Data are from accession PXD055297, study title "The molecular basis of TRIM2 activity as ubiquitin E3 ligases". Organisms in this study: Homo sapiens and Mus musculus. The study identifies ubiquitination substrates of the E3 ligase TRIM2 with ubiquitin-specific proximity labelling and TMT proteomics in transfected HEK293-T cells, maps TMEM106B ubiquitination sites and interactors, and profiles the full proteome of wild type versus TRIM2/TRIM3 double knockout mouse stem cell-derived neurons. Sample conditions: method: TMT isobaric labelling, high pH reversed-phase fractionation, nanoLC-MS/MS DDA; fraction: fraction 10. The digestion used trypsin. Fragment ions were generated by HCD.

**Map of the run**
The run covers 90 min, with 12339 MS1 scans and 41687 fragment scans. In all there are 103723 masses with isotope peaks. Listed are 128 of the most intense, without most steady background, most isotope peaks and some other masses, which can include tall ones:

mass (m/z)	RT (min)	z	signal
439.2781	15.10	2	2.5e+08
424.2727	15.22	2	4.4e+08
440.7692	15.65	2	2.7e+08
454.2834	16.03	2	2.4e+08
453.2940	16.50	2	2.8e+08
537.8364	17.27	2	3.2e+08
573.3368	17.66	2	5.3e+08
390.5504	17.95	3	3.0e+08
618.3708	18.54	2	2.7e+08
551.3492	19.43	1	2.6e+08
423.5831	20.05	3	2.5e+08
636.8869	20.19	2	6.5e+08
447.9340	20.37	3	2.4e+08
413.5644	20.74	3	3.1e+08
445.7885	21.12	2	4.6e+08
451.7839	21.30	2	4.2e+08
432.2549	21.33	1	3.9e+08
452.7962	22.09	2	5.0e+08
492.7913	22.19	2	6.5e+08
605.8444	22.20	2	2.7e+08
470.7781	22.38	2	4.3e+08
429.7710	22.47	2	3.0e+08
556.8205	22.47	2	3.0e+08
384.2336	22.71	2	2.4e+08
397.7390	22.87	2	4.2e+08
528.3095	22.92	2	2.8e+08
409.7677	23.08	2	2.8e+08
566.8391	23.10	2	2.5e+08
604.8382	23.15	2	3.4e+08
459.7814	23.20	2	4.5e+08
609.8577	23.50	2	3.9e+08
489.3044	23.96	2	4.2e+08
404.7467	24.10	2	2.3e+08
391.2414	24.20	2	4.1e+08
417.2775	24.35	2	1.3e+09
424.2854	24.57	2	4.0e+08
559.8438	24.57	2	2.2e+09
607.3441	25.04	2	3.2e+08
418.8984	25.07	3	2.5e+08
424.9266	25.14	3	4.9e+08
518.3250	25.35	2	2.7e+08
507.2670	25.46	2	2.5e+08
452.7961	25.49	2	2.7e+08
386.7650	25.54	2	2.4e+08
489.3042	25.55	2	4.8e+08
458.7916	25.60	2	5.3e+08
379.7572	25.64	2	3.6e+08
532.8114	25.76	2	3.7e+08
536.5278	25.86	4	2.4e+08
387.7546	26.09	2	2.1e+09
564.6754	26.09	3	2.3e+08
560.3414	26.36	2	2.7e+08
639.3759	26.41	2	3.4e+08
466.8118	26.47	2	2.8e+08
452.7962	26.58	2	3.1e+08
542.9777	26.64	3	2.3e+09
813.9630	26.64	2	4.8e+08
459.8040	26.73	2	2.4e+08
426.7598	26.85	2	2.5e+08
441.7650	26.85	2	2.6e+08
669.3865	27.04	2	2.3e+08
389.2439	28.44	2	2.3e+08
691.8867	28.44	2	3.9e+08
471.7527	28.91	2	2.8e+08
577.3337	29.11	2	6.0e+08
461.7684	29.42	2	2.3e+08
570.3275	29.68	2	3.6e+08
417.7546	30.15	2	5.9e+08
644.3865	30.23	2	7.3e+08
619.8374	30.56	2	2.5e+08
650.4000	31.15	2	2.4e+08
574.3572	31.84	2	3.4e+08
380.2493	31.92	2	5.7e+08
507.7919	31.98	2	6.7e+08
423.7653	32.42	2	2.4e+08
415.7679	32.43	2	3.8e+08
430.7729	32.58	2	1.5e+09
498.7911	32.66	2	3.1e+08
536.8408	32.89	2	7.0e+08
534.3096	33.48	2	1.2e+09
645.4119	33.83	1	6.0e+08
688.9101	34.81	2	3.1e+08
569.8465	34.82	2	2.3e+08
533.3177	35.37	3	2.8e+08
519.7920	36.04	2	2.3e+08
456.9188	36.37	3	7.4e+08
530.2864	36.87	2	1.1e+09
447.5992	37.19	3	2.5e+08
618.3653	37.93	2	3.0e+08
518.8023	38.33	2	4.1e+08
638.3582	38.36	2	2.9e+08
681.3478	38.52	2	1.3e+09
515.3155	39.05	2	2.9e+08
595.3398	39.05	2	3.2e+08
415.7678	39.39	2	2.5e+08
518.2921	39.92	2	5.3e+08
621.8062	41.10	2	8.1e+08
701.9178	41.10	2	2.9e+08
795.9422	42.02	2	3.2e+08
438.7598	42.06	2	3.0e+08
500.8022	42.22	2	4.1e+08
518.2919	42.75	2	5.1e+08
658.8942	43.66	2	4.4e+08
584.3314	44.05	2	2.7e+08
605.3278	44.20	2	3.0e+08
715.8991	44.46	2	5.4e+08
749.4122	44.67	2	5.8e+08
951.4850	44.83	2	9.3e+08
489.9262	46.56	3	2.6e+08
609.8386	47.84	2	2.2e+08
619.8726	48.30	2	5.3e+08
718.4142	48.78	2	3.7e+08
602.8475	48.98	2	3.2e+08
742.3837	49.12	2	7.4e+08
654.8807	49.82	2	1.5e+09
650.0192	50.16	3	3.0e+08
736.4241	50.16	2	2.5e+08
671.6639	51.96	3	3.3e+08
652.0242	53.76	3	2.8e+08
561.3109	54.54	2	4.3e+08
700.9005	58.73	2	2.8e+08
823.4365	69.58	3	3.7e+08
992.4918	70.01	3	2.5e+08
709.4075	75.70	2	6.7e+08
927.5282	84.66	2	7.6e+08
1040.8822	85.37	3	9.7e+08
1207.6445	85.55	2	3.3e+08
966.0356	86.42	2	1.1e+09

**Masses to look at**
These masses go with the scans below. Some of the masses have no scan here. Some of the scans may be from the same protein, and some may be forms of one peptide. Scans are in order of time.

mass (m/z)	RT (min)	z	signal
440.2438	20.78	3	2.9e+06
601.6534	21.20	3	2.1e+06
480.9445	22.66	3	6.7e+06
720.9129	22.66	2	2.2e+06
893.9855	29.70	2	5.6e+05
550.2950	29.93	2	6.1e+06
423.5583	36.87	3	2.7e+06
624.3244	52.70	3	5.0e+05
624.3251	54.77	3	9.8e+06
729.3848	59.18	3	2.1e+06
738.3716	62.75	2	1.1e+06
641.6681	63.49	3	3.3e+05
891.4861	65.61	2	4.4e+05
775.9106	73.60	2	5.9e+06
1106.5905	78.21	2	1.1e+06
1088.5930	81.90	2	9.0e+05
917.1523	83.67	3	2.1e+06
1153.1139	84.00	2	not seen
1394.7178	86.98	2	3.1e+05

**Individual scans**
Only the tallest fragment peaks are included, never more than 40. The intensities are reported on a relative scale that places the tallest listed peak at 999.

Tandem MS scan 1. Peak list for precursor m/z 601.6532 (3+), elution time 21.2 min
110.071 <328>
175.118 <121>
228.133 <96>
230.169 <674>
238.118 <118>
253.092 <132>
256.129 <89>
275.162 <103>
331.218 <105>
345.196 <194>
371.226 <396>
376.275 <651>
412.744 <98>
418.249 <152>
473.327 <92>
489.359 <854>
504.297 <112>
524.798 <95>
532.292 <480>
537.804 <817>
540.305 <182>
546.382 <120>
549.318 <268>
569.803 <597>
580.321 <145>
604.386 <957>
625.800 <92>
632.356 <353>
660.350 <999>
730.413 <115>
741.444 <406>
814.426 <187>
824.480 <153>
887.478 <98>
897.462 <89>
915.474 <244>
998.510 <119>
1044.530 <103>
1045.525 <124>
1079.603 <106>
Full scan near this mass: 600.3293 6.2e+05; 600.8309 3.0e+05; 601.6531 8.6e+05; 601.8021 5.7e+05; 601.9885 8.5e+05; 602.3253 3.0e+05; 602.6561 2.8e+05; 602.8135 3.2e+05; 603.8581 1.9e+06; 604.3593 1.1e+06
Peaks accounted for: y1 (376.28) | y2 (489.36) | y3 (604.39) | y4 (741.44) | y4(2+) (371.23) | b1 (331.22) | b2 (418.25) | b3 (532.29) | b4 (660.35) | b6 (814.43) | b7 (915.47) | y5-CH4SO (824.48) | y8-CH4SO (1079.60) | b7-H2O (897.46) | b8-CH4SO (998.51) | a3 (504.30) | a4 (632.36) | a7 (887.48) | parent-CH4SO(3+) (580.32) | int. PGT-H2O (238.12) | int. HD (253.09) | int. PGT (256.13) | immonium H (110.07) | cleaved tag (230.17)
Shortlist:
#1 [TMT6plex]-TSNQPGTM[Oxidation]HDLK[TMT6plex]: 99%

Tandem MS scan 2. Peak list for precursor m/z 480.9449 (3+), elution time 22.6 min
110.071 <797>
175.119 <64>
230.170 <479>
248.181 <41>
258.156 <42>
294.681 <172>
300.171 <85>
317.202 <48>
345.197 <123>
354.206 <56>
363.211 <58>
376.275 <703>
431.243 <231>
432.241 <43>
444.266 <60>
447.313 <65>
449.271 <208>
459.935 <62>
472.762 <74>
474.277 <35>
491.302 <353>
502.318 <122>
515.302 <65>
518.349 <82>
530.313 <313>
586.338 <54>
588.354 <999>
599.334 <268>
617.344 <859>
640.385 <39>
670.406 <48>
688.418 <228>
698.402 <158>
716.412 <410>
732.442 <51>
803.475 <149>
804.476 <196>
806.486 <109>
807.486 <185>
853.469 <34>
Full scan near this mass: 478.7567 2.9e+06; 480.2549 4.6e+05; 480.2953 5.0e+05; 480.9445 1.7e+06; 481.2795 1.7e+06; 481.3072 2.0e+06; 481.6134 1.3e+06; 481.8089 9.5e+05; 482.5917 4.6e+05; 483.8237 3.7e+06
Peaks accounted for: y1 (376.28) | y2 (491.30) | y3 (588.35) | y3(2+) (294.68) | y4(2+) (363.21) | b1 (317.20) | b2 (431.24) | b3 (530.31) | b4 (617.34) | b5 (716.41) | b6 (853.47) | y2-NH3 (474.28) | y4-H2O(2+) (354.21) | b4-H2O (599.33) | b5-H2O (698.40) | a3 (502.32) | a5 (688.42) | immonium H (110.07) | cleaved tag (230.17)
Shortlist:
#1 [TMT6plex]-SNVSVHPDK[TMT6plex]: 99%

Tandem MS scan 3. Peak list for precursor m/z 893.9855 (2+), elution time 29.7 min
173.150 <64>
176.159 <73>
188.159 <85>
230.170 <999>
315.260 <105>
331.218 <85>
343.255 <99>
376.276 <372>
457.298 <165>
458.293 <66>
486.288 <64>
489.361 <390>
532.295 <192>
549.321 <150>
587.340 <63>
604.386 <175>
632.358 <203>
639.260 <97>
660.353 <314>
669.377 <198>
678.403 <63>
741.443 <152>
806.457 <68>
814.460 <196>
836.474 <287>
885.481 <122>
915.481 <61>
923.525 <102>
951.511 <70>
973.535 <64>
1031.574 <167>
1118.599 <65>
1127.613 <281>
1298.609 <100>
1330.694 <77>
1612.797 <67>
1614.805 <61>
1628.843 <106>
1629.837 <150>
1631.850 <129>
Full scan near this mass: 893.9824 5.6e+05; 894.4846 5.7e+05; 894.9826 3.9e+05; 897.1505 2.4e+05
Relative to scan 1, the neutral mass is about 15.98 Da lighter. The peaks in common include scan 1's b1, b3, b4, b7, y1, y2, y3 and y4.
Peaks accounted for: y1 (376.28) | y2 (489.36) | y3 (604.39) | y4 (741.44) | y6 (973.54) | y8 (1127.61) | b1 (331.22) | b3 (532.30) | b4 (660.35) | b7 (915.48) | b10 (1298.61) | a4 (632.36) | int. PGTMHD (639.26) | cleaved tag (230.17)
Shortlist:
#1 [TMT6plex]-TSNQPGTMHDLK[TMT6plex]: 90%

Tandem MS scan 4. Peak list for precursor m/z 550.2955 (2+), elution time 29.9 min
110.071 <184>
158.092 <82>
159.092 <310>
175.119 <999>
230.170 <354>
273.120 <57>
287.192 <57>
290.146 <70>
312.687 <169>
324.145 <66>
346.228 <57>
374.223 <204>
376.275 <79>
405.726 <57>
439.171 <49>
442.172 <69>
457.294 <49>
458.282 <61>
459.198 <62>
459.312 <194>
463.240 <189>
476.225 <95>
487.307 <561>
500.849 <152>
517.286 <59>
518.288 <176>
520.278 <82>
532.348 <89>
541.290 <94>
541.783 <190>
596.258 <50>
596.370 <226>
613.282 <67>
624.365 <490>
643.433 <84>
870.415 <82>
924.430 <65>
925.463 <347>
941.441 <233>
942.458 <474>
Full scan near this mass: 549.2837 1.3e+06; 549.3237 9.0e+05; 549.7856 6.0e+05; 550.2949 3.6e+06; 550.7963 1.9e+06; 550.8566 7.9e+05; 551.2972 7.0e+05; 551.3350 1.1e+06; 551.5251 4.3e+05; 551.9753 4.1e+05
Peaks accounted for: y1 (175.12) | y2 (290.15) | y3 (476.23) | y4 (613.28) | b1 (287.19) | b2 (374.22) | b3 (487.31) | b4 (624.37) | b4(2+) (312.69) | b5(2+) (405.73) | b6 (925.46) | b6(2+) (463.24) | y1-NH3 (158.09) | y2-NH3 (273.12) | y3-NH3 (459.20) | y4-NH3 (596.26) | a2 (346.23) | a3 (459.31) | a4 (596.37) | parent-H2O(2+) (541.29) | parent-NH3(2+) (541.78) | int. HW (324.15) | int. HWD (439.17) | immonium H (110.07) | immonium W (159.09) | cleaved tag (230.17)
Shortlist:
#1 [TMT6plex]-GSLHWDR: 99%

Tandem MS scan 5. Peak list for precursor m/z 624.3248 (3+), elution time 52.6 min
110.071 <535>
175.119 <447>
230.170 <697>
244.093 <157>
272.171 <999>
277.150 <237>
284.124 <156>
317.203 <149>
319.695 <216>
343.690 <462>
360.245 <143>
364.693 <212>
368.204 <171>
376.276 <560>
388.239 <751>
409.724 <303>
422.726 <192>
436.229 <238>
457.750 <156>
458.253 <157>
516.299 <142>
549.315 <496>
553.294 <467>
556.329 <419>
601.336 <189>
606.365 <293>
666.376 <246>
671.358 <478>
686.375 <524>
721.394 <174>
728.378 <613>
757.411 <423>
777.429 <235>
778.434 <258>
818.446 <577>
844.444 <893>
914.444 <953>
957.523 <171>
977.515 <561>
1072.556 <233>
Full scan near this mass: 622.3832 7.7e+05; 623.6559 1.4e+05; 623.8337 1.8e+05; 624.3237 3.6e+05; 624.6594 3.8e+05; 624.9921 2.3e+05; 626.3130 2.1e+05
Peaks accounted for: y1 (175.12) | y3 (436.23) | y4 (549.32) | y5 (686.38) | y5(2+) (343.69) | y6 (757.41) | y7 (844.44) | y7(2+) (422.73) | y8 (957.52) | y9 (1072.56) | b1 (317.20) | b2 (388.24) | b4 (556.33) | b5 (671.36) | b6 (728.38) | b8 (914.44) | a2 (360.25) | int. ADG (244.09) | int. PAD (284.12) | immonium H (110.07) | cleaved tag (230.17)
Shortlist:
#1 [TMT6plex]-SAPADGADLSAHLW[Trp->Kynurenin]AR: 90%

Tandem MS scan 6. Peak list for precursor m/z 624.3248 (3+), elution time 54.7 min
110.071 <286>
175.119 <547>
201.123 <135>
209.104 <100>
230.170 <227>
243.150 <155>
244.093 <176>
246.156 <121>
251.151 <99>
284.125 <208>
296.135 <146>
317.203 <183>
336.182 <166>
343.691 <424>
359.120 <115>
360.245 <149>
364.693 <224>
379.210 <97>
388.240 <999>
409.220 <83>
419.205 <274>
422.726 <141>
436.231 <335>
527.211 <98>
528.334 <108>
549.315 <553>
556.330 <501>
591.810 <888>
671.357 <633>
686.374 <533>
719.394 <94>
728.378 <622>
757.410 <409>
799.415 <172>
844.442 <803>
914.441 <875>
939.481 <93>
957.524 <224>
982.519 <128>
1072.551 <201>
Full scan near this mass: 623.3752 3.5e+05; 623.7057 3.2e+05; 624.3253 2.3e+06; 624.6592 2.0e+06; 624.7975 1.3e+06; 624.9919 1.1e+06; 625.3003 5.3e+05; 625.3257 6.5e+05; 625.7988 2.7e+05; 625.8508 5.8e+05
The same precursor as scan 5, but 2 min later. Shared peaks include scan 5's y4, y5, y5(2+), y6, y7, y7(2+), y8 and y9.
Peaks accounted for: y1 (175.12) | y2 (246.16) | y3 (436.23) | y4 (549.32) | y5 (686.37) | y5(2+) (343.69) | y6 (757.41) | y6(2+) (379.21) | y7 (844.44) | y7(2+) (422.73) | y8 (957.52) | y9 (1072.55) | b1 (317.20) | b2 (388.24) | b4 (556.33) | b5 (671.36) | b6 (728.38) | b7 (799.42) | b8 (914.44) | y3-NH3 (419.21) | y11-H2O(2+) (591.81) | a2 (360.25) | a4 (528.33) | int. LS (201.12) | int. AH (209.10) | int. ADG (244.09) | int. HL (251.15) | int. PAD (284.13) | int. SAH (296.14) | int. DGAD (359.12) | int. LSAH (409.22) | int. PADGAD (527.21) | immonium H (110.07) | cleaved tag (230.17)
Shortlist:
#1 [TMT6plex]-SAPADGADLSAHLW[Trp->Kynurenin]AR: 90%

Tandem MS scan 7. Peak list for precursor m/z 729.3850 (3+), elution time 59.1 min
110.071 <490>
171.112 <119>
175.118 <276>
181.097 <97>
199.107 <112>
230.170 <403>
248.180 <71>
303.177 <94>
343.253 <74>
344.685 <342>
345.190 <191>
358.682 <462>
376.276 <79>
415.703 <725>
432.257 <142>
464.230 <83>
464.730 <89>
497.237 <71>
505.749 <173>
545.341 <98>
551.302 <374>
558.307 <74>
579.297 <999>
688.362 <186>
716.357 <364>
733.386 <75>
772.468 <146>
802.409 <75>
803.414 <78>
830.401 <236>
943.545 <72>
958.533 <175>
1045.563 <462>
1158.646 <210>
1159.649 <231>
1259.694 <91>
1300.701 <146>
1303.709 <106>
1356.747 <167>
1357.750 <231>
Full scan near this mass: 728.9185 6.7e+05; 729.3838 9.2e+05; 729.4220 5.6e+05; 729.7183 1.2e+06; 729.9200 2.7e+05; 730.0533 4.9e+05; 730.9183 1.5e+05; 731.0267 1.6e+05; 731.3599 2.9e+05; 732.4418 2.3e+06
Peaks accounted for: y1 (175.12) | y4 (432.26) | y5 (545.34) | y7 (772.47) | y9 (958.53) | y10 (1045.56) | y11 (1158.65) | y12 (1259.69) | y13 (1356.75) | b3 (579.30) | b4 (716.36) | b4(2+) (358.68) | b5 (830.40) | b5(2+) (415.70) | b6(2+) (464.23) | b7-H2O(2+) (505.75) | a3 (551.30) | a4 (688.36) | a5 (802.41) | int. IG (171.11) | int. PT-H2O (181.10) | int. PT (199.11) | immonium H (110.07) | cleaved tag (230.17) | b6(2+) iso1 (464.73) | a5 iso1 (803.41) | y11 iso1 (1159.65) | y13 iso1 (1357.75)
Shortlist:
#1 [TMT6plex]-EGYHNPTISGENLIGLSR: 99%

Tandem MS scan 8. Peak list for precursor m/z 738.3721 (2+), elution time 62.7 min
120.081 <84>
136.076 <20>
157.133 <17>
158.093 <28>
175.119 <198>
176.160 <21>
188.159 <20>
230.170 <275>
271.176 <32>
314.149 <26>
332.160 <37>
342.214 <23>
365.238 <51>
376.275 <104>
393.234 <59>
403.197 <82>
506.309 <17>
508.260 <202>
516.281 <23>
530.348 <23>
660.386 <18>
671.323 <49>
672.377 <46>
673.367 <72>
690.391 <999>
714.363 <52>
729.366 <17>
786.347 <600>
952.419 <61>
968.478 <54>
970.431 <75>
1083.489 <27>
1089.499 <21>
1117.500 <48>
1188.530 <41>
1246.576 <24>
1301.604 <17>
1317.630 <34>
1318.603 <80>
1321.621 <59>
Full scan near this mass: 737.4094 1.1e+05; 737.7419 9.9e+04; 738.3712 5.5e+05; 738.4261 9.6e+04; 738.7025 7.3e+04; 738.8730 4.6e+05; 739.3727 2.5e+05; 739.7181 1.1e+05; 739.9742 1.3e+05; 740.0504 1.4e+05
Peaks accounted for: y1 (175.12) | y4 (506.31) | y6 (690.39) | y8 (968.48) | b1 (393.23) | b2 (508.26) | b3 (671.32) | b4 (786.35) | b6 (970.43) | b7 (1117.50) | b8 (1188.53) | b9 (1301.60) | y1-NH3 (158.09) | y2-NH3 (271.18) | y3-NH3 (342.21) | y6-H2O (672.38) | y6-NH3 (673.37) | b6-H2O (952.42) | a1 (365.24) | a7 (1089.50) | parent-H2O(2+) (729.37) | int. PSF-H2O (314.15) | int. PSF (332.16) | int. PSFA (403.20) | int. PSFAI (516.28) | immonium F (120.08) | immonium Y (136.08) | cleaved tag (230.17)
Shortlist:
#1 [TMT6plex]-YDYDPSFAIR: 99%

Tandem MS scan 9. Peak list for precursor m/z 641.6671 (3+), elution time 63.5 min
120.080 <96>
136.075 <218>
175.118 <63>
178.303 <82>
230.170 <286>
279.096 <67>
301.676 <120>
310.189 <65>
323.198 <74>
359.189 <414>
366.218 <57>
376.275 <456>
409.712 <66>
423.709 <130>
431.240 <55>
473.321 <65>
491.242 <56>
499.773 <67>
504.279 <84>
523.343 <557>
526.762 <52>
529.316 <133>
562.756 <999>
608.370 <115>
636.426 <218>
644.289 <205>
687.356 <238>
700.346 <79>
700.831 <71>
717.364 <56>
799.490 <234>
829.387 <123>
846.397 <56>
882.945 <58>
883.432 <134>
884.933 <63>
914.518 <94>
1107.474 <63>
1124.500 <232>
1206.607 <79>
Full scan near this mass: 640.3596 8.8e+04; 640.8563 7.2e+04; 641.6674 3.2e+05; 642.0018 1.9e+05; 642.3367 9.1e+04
Peaks accounted for: y1 (376.28) | y2 (523.34) | y3 (636.43) | y4 (799.49) | y5 (914.52) | b3(2+) (301.68) | b4(2+) (359.19) | b5(2+) (423.71) | b7 (1124.50) | b7(2+) (562.76) | b8(2+) (644.29) | b9(2+) (700.83) | b4-NH3 (700.35) | b5-NH3 (829.39) | b7-NH3 (1107.47) | int. YD (279.10) | immonium F (120.08) | immonium Y (136.08) | cleaved tag (230.17)
Shortlist:
#1 [TMT6plex]-TRDDEYDYLFK[TMT6plex]: 99%

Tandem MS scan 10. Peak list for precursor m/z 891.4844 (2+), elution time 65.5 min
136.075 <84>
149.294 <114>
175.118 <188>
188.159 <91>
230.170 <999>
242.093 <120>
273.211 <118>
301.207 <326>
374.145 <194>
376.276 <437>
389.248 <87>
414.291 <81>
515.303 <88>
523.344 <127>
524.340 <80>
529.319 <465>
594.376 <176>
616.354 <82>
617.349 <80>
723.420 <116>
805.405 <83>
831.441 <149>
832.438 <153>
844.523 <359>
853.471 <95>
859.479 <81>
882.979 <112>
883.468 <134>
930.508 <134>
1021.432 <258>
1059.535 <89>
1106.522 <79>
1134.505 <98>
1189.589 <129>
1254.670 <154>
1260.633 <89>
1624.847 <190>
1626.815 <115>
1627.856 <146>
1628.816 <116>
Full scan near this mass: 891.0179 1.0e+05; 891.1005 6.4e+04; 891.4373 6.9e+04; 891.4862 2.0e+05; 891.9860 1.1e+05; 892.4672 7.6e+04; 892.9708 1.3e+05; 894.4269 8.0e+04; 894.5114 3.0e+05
Peaks accounted for: y1 (376.28) | y2 (523.34) | y3 (594.38) | y4 (723.42) | b1 (301.21) | b2 (414.29) | b3 (529.32) | b4 (616.35) | b6 (831.44) | b7 (930.51) | a1 (273.21) | parent-NH3(2+) (882.98) | cleaved tag (230.17) | b6 iso1 (832.44)
Shortlist:
#1 [TMT6plex]-ALDSTNVEEAFK[TMT6plex]: 99%

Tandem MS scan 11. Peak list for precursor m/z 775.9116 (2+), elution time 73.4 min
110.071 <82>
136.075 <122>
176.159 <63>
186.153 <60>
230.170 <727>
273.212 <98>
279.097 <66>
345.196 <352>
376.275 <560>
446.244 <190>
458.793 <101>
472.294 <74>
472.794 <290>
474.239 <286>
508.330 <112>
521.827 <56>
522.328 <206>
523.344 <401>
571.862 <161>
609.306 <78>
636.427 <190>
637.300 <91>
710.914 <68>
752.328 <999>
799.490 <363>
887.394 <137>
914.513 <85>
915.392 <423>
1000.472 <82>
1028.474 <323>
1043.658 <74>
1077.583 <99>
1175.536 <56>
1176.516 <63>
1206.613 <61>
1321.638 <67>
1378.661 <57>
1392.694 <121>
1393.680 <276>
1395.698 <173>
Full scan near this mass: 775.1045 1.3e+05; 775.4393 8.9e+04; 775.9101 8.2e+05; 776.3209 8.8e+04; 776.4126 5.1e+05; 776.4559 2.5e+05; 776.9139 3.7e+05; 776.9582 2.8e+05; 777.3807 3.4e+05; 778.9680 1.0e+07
Relative to scan 9, this peptide measures about 372.17 Da lighter. Shared peaks include that scan's y1, y2, y3, y4 and y5. Moved by the same mass: that scan's b7 to 752.33 (b4 here).
Peaks accounted for: y1 (376.28) | y2 (523.34) | y3 (636.43) | y4 (799.49) | y5 (914.51) | y6 (1077.58) | y7 (1206.61) | b1 (345.20) | b2 (474.24) | b3 (637.30) | b4 (752.33) | b5 (915.39) | b6 (1028.47) | b7 (1175.54) | a2 (446.24) | a3 (609.31) | a5 (887.39) | int. YD (279.10) | immonium Y (136.08) | cleaved tag (230.17)
Shortlist:
#1 [TMT6plex]-DEYDYLFK[TMT6plex]: 99%

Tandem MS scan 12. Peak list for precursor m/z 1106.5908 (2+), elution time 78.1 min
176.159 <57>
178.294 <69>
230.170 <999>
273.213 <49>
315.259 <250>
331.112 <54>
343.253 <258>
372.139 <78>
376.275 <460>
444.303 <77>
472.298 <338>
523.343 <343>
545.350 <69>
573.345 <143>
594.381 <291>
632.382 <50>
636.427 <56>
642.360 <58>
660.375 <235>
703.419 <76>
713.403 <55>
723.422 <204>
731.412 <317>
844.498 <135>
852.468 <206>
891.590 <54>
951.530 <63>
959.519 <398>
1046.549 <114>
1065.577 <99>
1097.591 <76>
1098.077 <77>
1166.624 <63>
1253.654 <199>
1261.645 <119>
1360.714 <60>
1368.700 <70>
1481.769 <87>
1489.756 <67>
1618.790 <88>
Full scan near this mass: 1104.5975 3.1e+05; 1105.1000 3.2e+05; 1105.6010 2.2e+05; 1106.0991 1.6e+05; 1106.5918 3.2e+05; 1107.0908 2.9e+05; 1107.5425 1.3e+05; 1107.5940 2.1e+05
Against scan 10, this peptide measures about 430.21 Da heavier. The peaks in common include that scan's y1, y2, y3 and y4. Shifted by that mass: scan 10's b1 to 731.41 (b5 here), b2 to 844.50 (b6 here), b3 to 959.52 (b7 here), b4 to 1046.55 (b8 here), b6 to 1261.65 (b10 here).
Peaks accounted for: y1 (376.28) | y2 (523.34) | y3 (594.38) | y4 (723.42) | y5 (852.47) | y6 (951.53) | y7 (1065.58) | y8 (1166.62) | y9 (1253.65) | y11 (1481.77) | b1 (343.25) | b2 (472.30) | b3 (573.35) | b4 (660.38) | b5 (731.41) | b6 (844.50) | b7 (959.52) | b8 (1046.55) | b10 (1261.65) | b11 (1360.71) | b12 (1489.76) | b13 (1618.79) | b4-H2O (642.36) | b5-H2O (713.40) | a1 (315.26) | a2 (444.30) | a3 (545.35) | a4 (632.38) | a5 (703.42) | parent-H2O(2+) (1097.59) | parent-NH3(2+) (1098.08) | cleaved tag (230.17)
Shortlist:
#1 [TMT6plex]-IETSALDSTNVEEAFK[TMT6plex]: 99%

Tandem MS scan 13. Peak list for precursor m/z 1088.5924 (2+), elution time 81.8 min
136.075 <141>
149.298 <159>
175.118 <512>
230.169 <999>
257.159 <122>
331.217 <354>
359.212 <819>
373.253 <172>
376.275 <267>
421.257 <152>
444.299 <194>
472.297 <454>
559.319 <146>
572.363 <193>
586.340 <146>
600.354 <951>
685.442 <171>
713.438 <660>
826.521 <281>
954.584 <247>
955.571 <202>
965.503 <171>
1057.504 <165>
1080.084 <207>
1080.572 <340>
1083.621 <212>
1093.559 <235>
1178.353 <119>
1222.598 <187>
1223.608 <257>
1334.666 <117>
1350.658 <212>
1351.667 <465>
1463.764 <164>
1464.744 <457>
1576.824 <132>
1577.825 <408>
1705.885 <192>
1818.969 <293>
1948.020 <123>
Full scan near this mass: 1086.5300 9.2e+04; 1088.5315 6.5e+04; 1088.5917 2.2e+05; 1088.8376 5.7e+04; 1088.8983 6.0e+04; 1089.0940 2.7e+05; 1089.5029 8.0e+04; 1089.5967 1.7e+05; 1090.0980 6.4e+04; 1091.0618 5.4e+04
Peaks accounted for: y1 (175.12) | y3 (373.25) | y5 (559.32) | y9 (965.50) | y10 (1093.56) | y11 (1222.60) | y12 (1350.66) | y14 (1576.82) | b1 (359.21) | b2 (472.30) | b3 (600.35) | b4 (713.44) | b5 (826.52) | b6 (954.58) | b7 (1083.62) | y2-NH3 (257.16) | a1 (331.22) | a2 (444.30) | a3 (572.36) | a4 (685.44) | parent-NH3(2+) (1080.08) | immonium Y (136.08) | cleaved tag (230.17) | y11 iso1 (1223.61)
Shortlist:
#1 [TMT6plex]-ELQLLQEQGSYVGEVVR: 99%

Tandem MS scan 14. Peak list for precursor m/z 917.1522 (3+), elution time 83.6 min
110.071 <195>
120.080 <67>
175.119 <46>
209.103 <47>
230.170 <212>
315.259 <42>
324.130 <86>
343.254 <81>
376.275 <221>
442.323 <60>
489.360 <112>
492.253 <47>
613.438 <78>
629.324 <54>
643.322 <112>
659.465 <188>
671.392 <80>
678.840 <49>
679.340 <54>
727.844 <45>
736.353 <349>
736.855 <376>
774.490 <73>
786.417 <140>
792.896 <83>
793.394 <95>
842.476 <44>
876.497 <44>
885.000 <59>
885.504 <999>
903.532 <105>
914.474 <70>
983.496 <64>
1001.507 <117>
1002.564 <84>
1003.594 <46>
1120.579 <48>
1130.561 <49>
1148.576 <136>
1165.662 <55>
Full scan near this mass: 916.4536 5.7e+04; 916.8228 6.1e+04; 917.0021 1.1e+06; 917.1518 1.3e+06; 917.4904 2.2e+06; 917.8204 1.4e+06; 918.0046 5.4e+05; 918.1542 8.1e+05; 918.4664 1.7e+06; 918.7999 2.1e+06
Peaks accounted for: y1 (376.28) | y2 (489.36) | y4 (659.47) | y5 (774.49) | y6 (903.53) | y8 (1165.66) | b1 (343.25) | b2 (442.32) | b4 (671.39) | b5 (786.42) | b6 (914.47) | b7 (1001.51) | b8 (1148.58) | b9(2+) (643.32) | b10(2+) (678.84) | b11(2+) (736.35) | b12(2+) (792.90) | b7-H2O (983.50) | b8-H2O (1130.56) | b11-NH3(2+) (727.84) | a1 (315.26) | a8 (1120.58) | int. HA (209.10) | int. HAD (324.13) | immonium H (110.07) | immonium F (120.08) | cleaved tag (230.17) | b10(2+) iso1 (679.34) | b11(2+) iso1 (736.86) | b12(2+) iso1 (793.39)
Shortlist:
#1 [TMT6plex]-IVNDDQSFHADLYVEDGLIK[TMT6plex]: 99%

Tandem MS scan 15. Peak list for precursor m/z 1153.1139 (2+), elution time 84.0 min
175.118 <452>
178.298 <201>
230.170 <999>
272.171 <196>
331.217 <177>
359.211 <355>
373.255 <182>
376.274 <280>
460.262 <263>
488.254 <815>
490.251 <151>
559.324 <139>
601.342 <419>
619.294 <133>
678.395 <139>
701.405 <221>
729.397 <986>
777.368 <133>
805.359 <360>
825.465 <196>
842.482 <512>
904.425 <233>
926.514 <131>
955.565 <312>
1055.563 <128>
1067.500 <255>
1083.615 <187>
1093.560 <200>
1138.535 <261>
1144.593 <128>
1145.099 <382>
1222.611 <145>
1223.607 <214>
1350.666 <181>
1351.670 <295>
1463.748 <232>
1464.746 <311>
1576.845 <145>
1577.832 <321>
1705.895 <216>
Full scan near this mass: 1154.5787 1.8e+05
Against scan 13, this peptide measures about 129.04 Da heavier. Recurring here: scan 13's b1, y1, y3, y5, y10, y11, y12 and y14. Moved by the same mass: scan 13's b2 to 601.34 (b3 here), b3 to 729.40 (b4 here), b4 to 842.48 (b5 here), b5 to 955.57 (b6 here), b6 to 1083.62 (b7 here).
Peaks accounted for: y1 (175.12) | y3 (373.26) | y5 (559.32) | y10 (1093.56) | y11 (1222.61) | y12 (1350.67) | y13 (1463.75) | y14 (1576.85) | b1 (359.21) | b2 (488.25) | b3 (601.34) | b4 (729.40) | b5 (842.48) | b6 (955.57) | b7 (1083.62) | b5-NH3 (825.47) | a1 (331.22) | a2 (460.26) | a4 (701.41) | parent-NH3(2+) (1144.59) | cleaved tag (230.17) | y11 iso1 (1223.61) | y12 iso1 (1351.67) | y13 iso1 (1464.75)
Shortlist:
#1 [TMT6plex]-EELQLLQEQGSYVGEVVR: 99%

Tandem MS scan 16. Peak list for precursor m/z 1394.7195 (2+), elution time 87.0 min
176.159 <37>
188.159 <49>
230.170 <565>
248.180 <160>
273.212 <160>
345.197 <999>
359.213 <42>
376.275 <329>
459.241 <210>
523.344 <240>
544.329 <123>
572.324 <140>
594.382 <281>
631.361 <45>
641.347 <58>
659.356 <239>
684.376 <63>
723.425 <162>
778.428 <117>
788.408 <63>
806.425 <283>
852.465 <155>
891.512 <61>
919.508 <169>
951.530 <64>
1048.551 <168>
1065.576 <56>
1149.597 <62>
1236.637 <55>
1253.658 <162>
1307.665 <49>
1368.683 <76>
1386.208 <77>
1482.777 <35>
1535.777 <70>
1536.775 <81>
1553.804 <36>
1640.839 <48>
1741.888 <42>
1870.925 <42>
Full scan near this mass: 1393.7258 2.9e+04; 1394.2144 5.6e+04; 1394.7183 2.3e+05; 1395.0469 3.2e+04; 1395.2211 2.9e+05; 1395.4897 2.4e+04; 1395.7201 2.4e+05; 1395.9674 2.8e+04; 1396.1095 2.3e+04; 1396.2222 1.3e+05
Against scan 12, this peptide measures about 576.26 Da heavier. Shared peaks include scan 12's y1, y2, y3, y4, y5, y6, y7 and y9. Moved by the same mass: scan 12's b1 to 919.51 (b6 here), b2 to 1048.55 (b7 here), b3 to 1149.60 (b8 here), b4 to 1236.64 (b9 here), b5 to 1307.67 (b10 here).
Peaks accounted for: y1 (376.28) | y2 (523.34) | y3 (594.38) | y4 (723.43) | y5 (852.47) | y6 (951.53) | y7 (1065.58) | y9 (1253.66) | y10 (1368.68) | b1 (345.20) | b2 (459.24) | b3 (572.32) | b4 (659.36) | b5 (806.43) | b6 (919.51) | b7 (1048.55) | b8 (1149.60) | b9 (1236.64) | b10 (1307.67) | b12 (1535.78) | b4-H2O (641.35) | b5-H2O (788.41) | a3 (544.33) | a4 (631.36) | a5 (778.43) | a6 (891.51) | parent-NH3(2+) (1386.21) | cleaved tag (230.17) | b12 iso1 (1536.78)
Shortlist:
#1 [TMT6plex]-N[Deamidated]NLSFIETSALDSTNVEEAFK[TMT6plex]: 95%
#2 [TMT6plex]-NN[Deamidated]LSFIETSALDSTNVEEAFK[TMT6plex]: 5%
Too few site-determining ions to place the modification firmly.

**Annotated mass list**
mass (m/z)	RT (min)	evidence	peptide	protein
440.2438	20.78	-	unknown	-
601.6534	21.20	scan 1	[TMT6plex]-TSNQPGTM[Oxidation]HDLK[TMT6plex]	Gtf3c5
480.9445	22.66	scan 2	[TMT6plex]-SNVSVHPDK[TMT6plex]	Gtf3c5
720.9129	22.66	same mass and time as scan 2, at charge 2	[TMT6plex]-SNVSVHPDK[TMT6plex]	Gtf3c5
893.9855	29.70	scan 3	[TMT6plex]-TSNQPGTMHDLK[TMT6plex]	Gtf3c5
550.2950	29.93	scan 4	[TMT6plex]-GSLHWDR	Nt5dc2
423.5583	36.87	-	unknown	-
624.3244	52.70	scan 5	[TMT6plex]-SAPADGADLSAHLW[Trp->Kynurenin]AR	Nt5dc2
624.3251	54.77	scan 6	[TMT6plex]-SAPADGADLSAHLW[Trp->Kynurenin]AR	Nt5dc2
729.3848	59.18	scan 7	[TMT6plex]-EGYHNPTISGENLIGLSR	Gtf3c5
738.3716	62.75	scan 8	[TMT6plex]-YDYDPSFAIR	Nt5dc2
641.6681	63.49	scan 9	[TMT6plex]-TRDDEYDYLFK[TMT6plex]	Rab11b (or a close relative)
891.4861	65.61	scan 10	[TMT6plex]-ALDSTNVEEAFK[TMT6plex]	Rab11b
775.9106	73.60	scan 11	[TMT6plex]-DEYDYLFK[TMT6plex]	Rab11b (or a close relative)
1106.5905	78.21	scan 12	[TMT6plex]-IETSALDSTNVEEAFK[TMT6plex]	Rab11b
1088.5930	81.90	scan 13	[TMT6plex]-ELQLLQEQGSYVGEVVR	Psmc5
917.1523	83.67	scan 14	[TMT6plex]-IVNDDQSFHADLYVEDGLIK[TMT6plex]	Dpysl4
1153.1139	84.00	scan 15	[TMT6plex]-EELQLLQEQGSYVGEVVR	Psmc5
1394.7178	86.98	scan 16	[TMT6plex]-N[Deamidated]NLSFIETSALDSTNVEEAFK[TMT6plex] (site uncertain)	Rab11b

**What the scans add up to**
- Scans 1, 2, 3 and 7: 3 peptides of General transcription factor 3C polypeptide 5 (Gtf3c5, Q8R2T8). These scans cover residues 192-209, 271-279 and 356-367 of its 520 residues.
- Scans 4, 5, 6 and 8: 3 peptides of 5'-nucleotidase domain containing 2 (Nt5dc2, A0A2I3BR81). These scans cover residues 49-64, 143-152 and 351-357 of its 553 residues.
- Scans 9, 10, 11, 12 and 16: 5 peptides of Ras-related protein Rab-11B (Rab11b, P46638). These scans cover residues 3-13 and 146-166 of its 218 residues. 2 of the peptides could also come from a close relative.
- Scans 13 and 15: 2 peptides of 26S proteasome regulatory subunit 8 (Psmc5, P62196). These scans cover residues 61-78 of its 406 residues.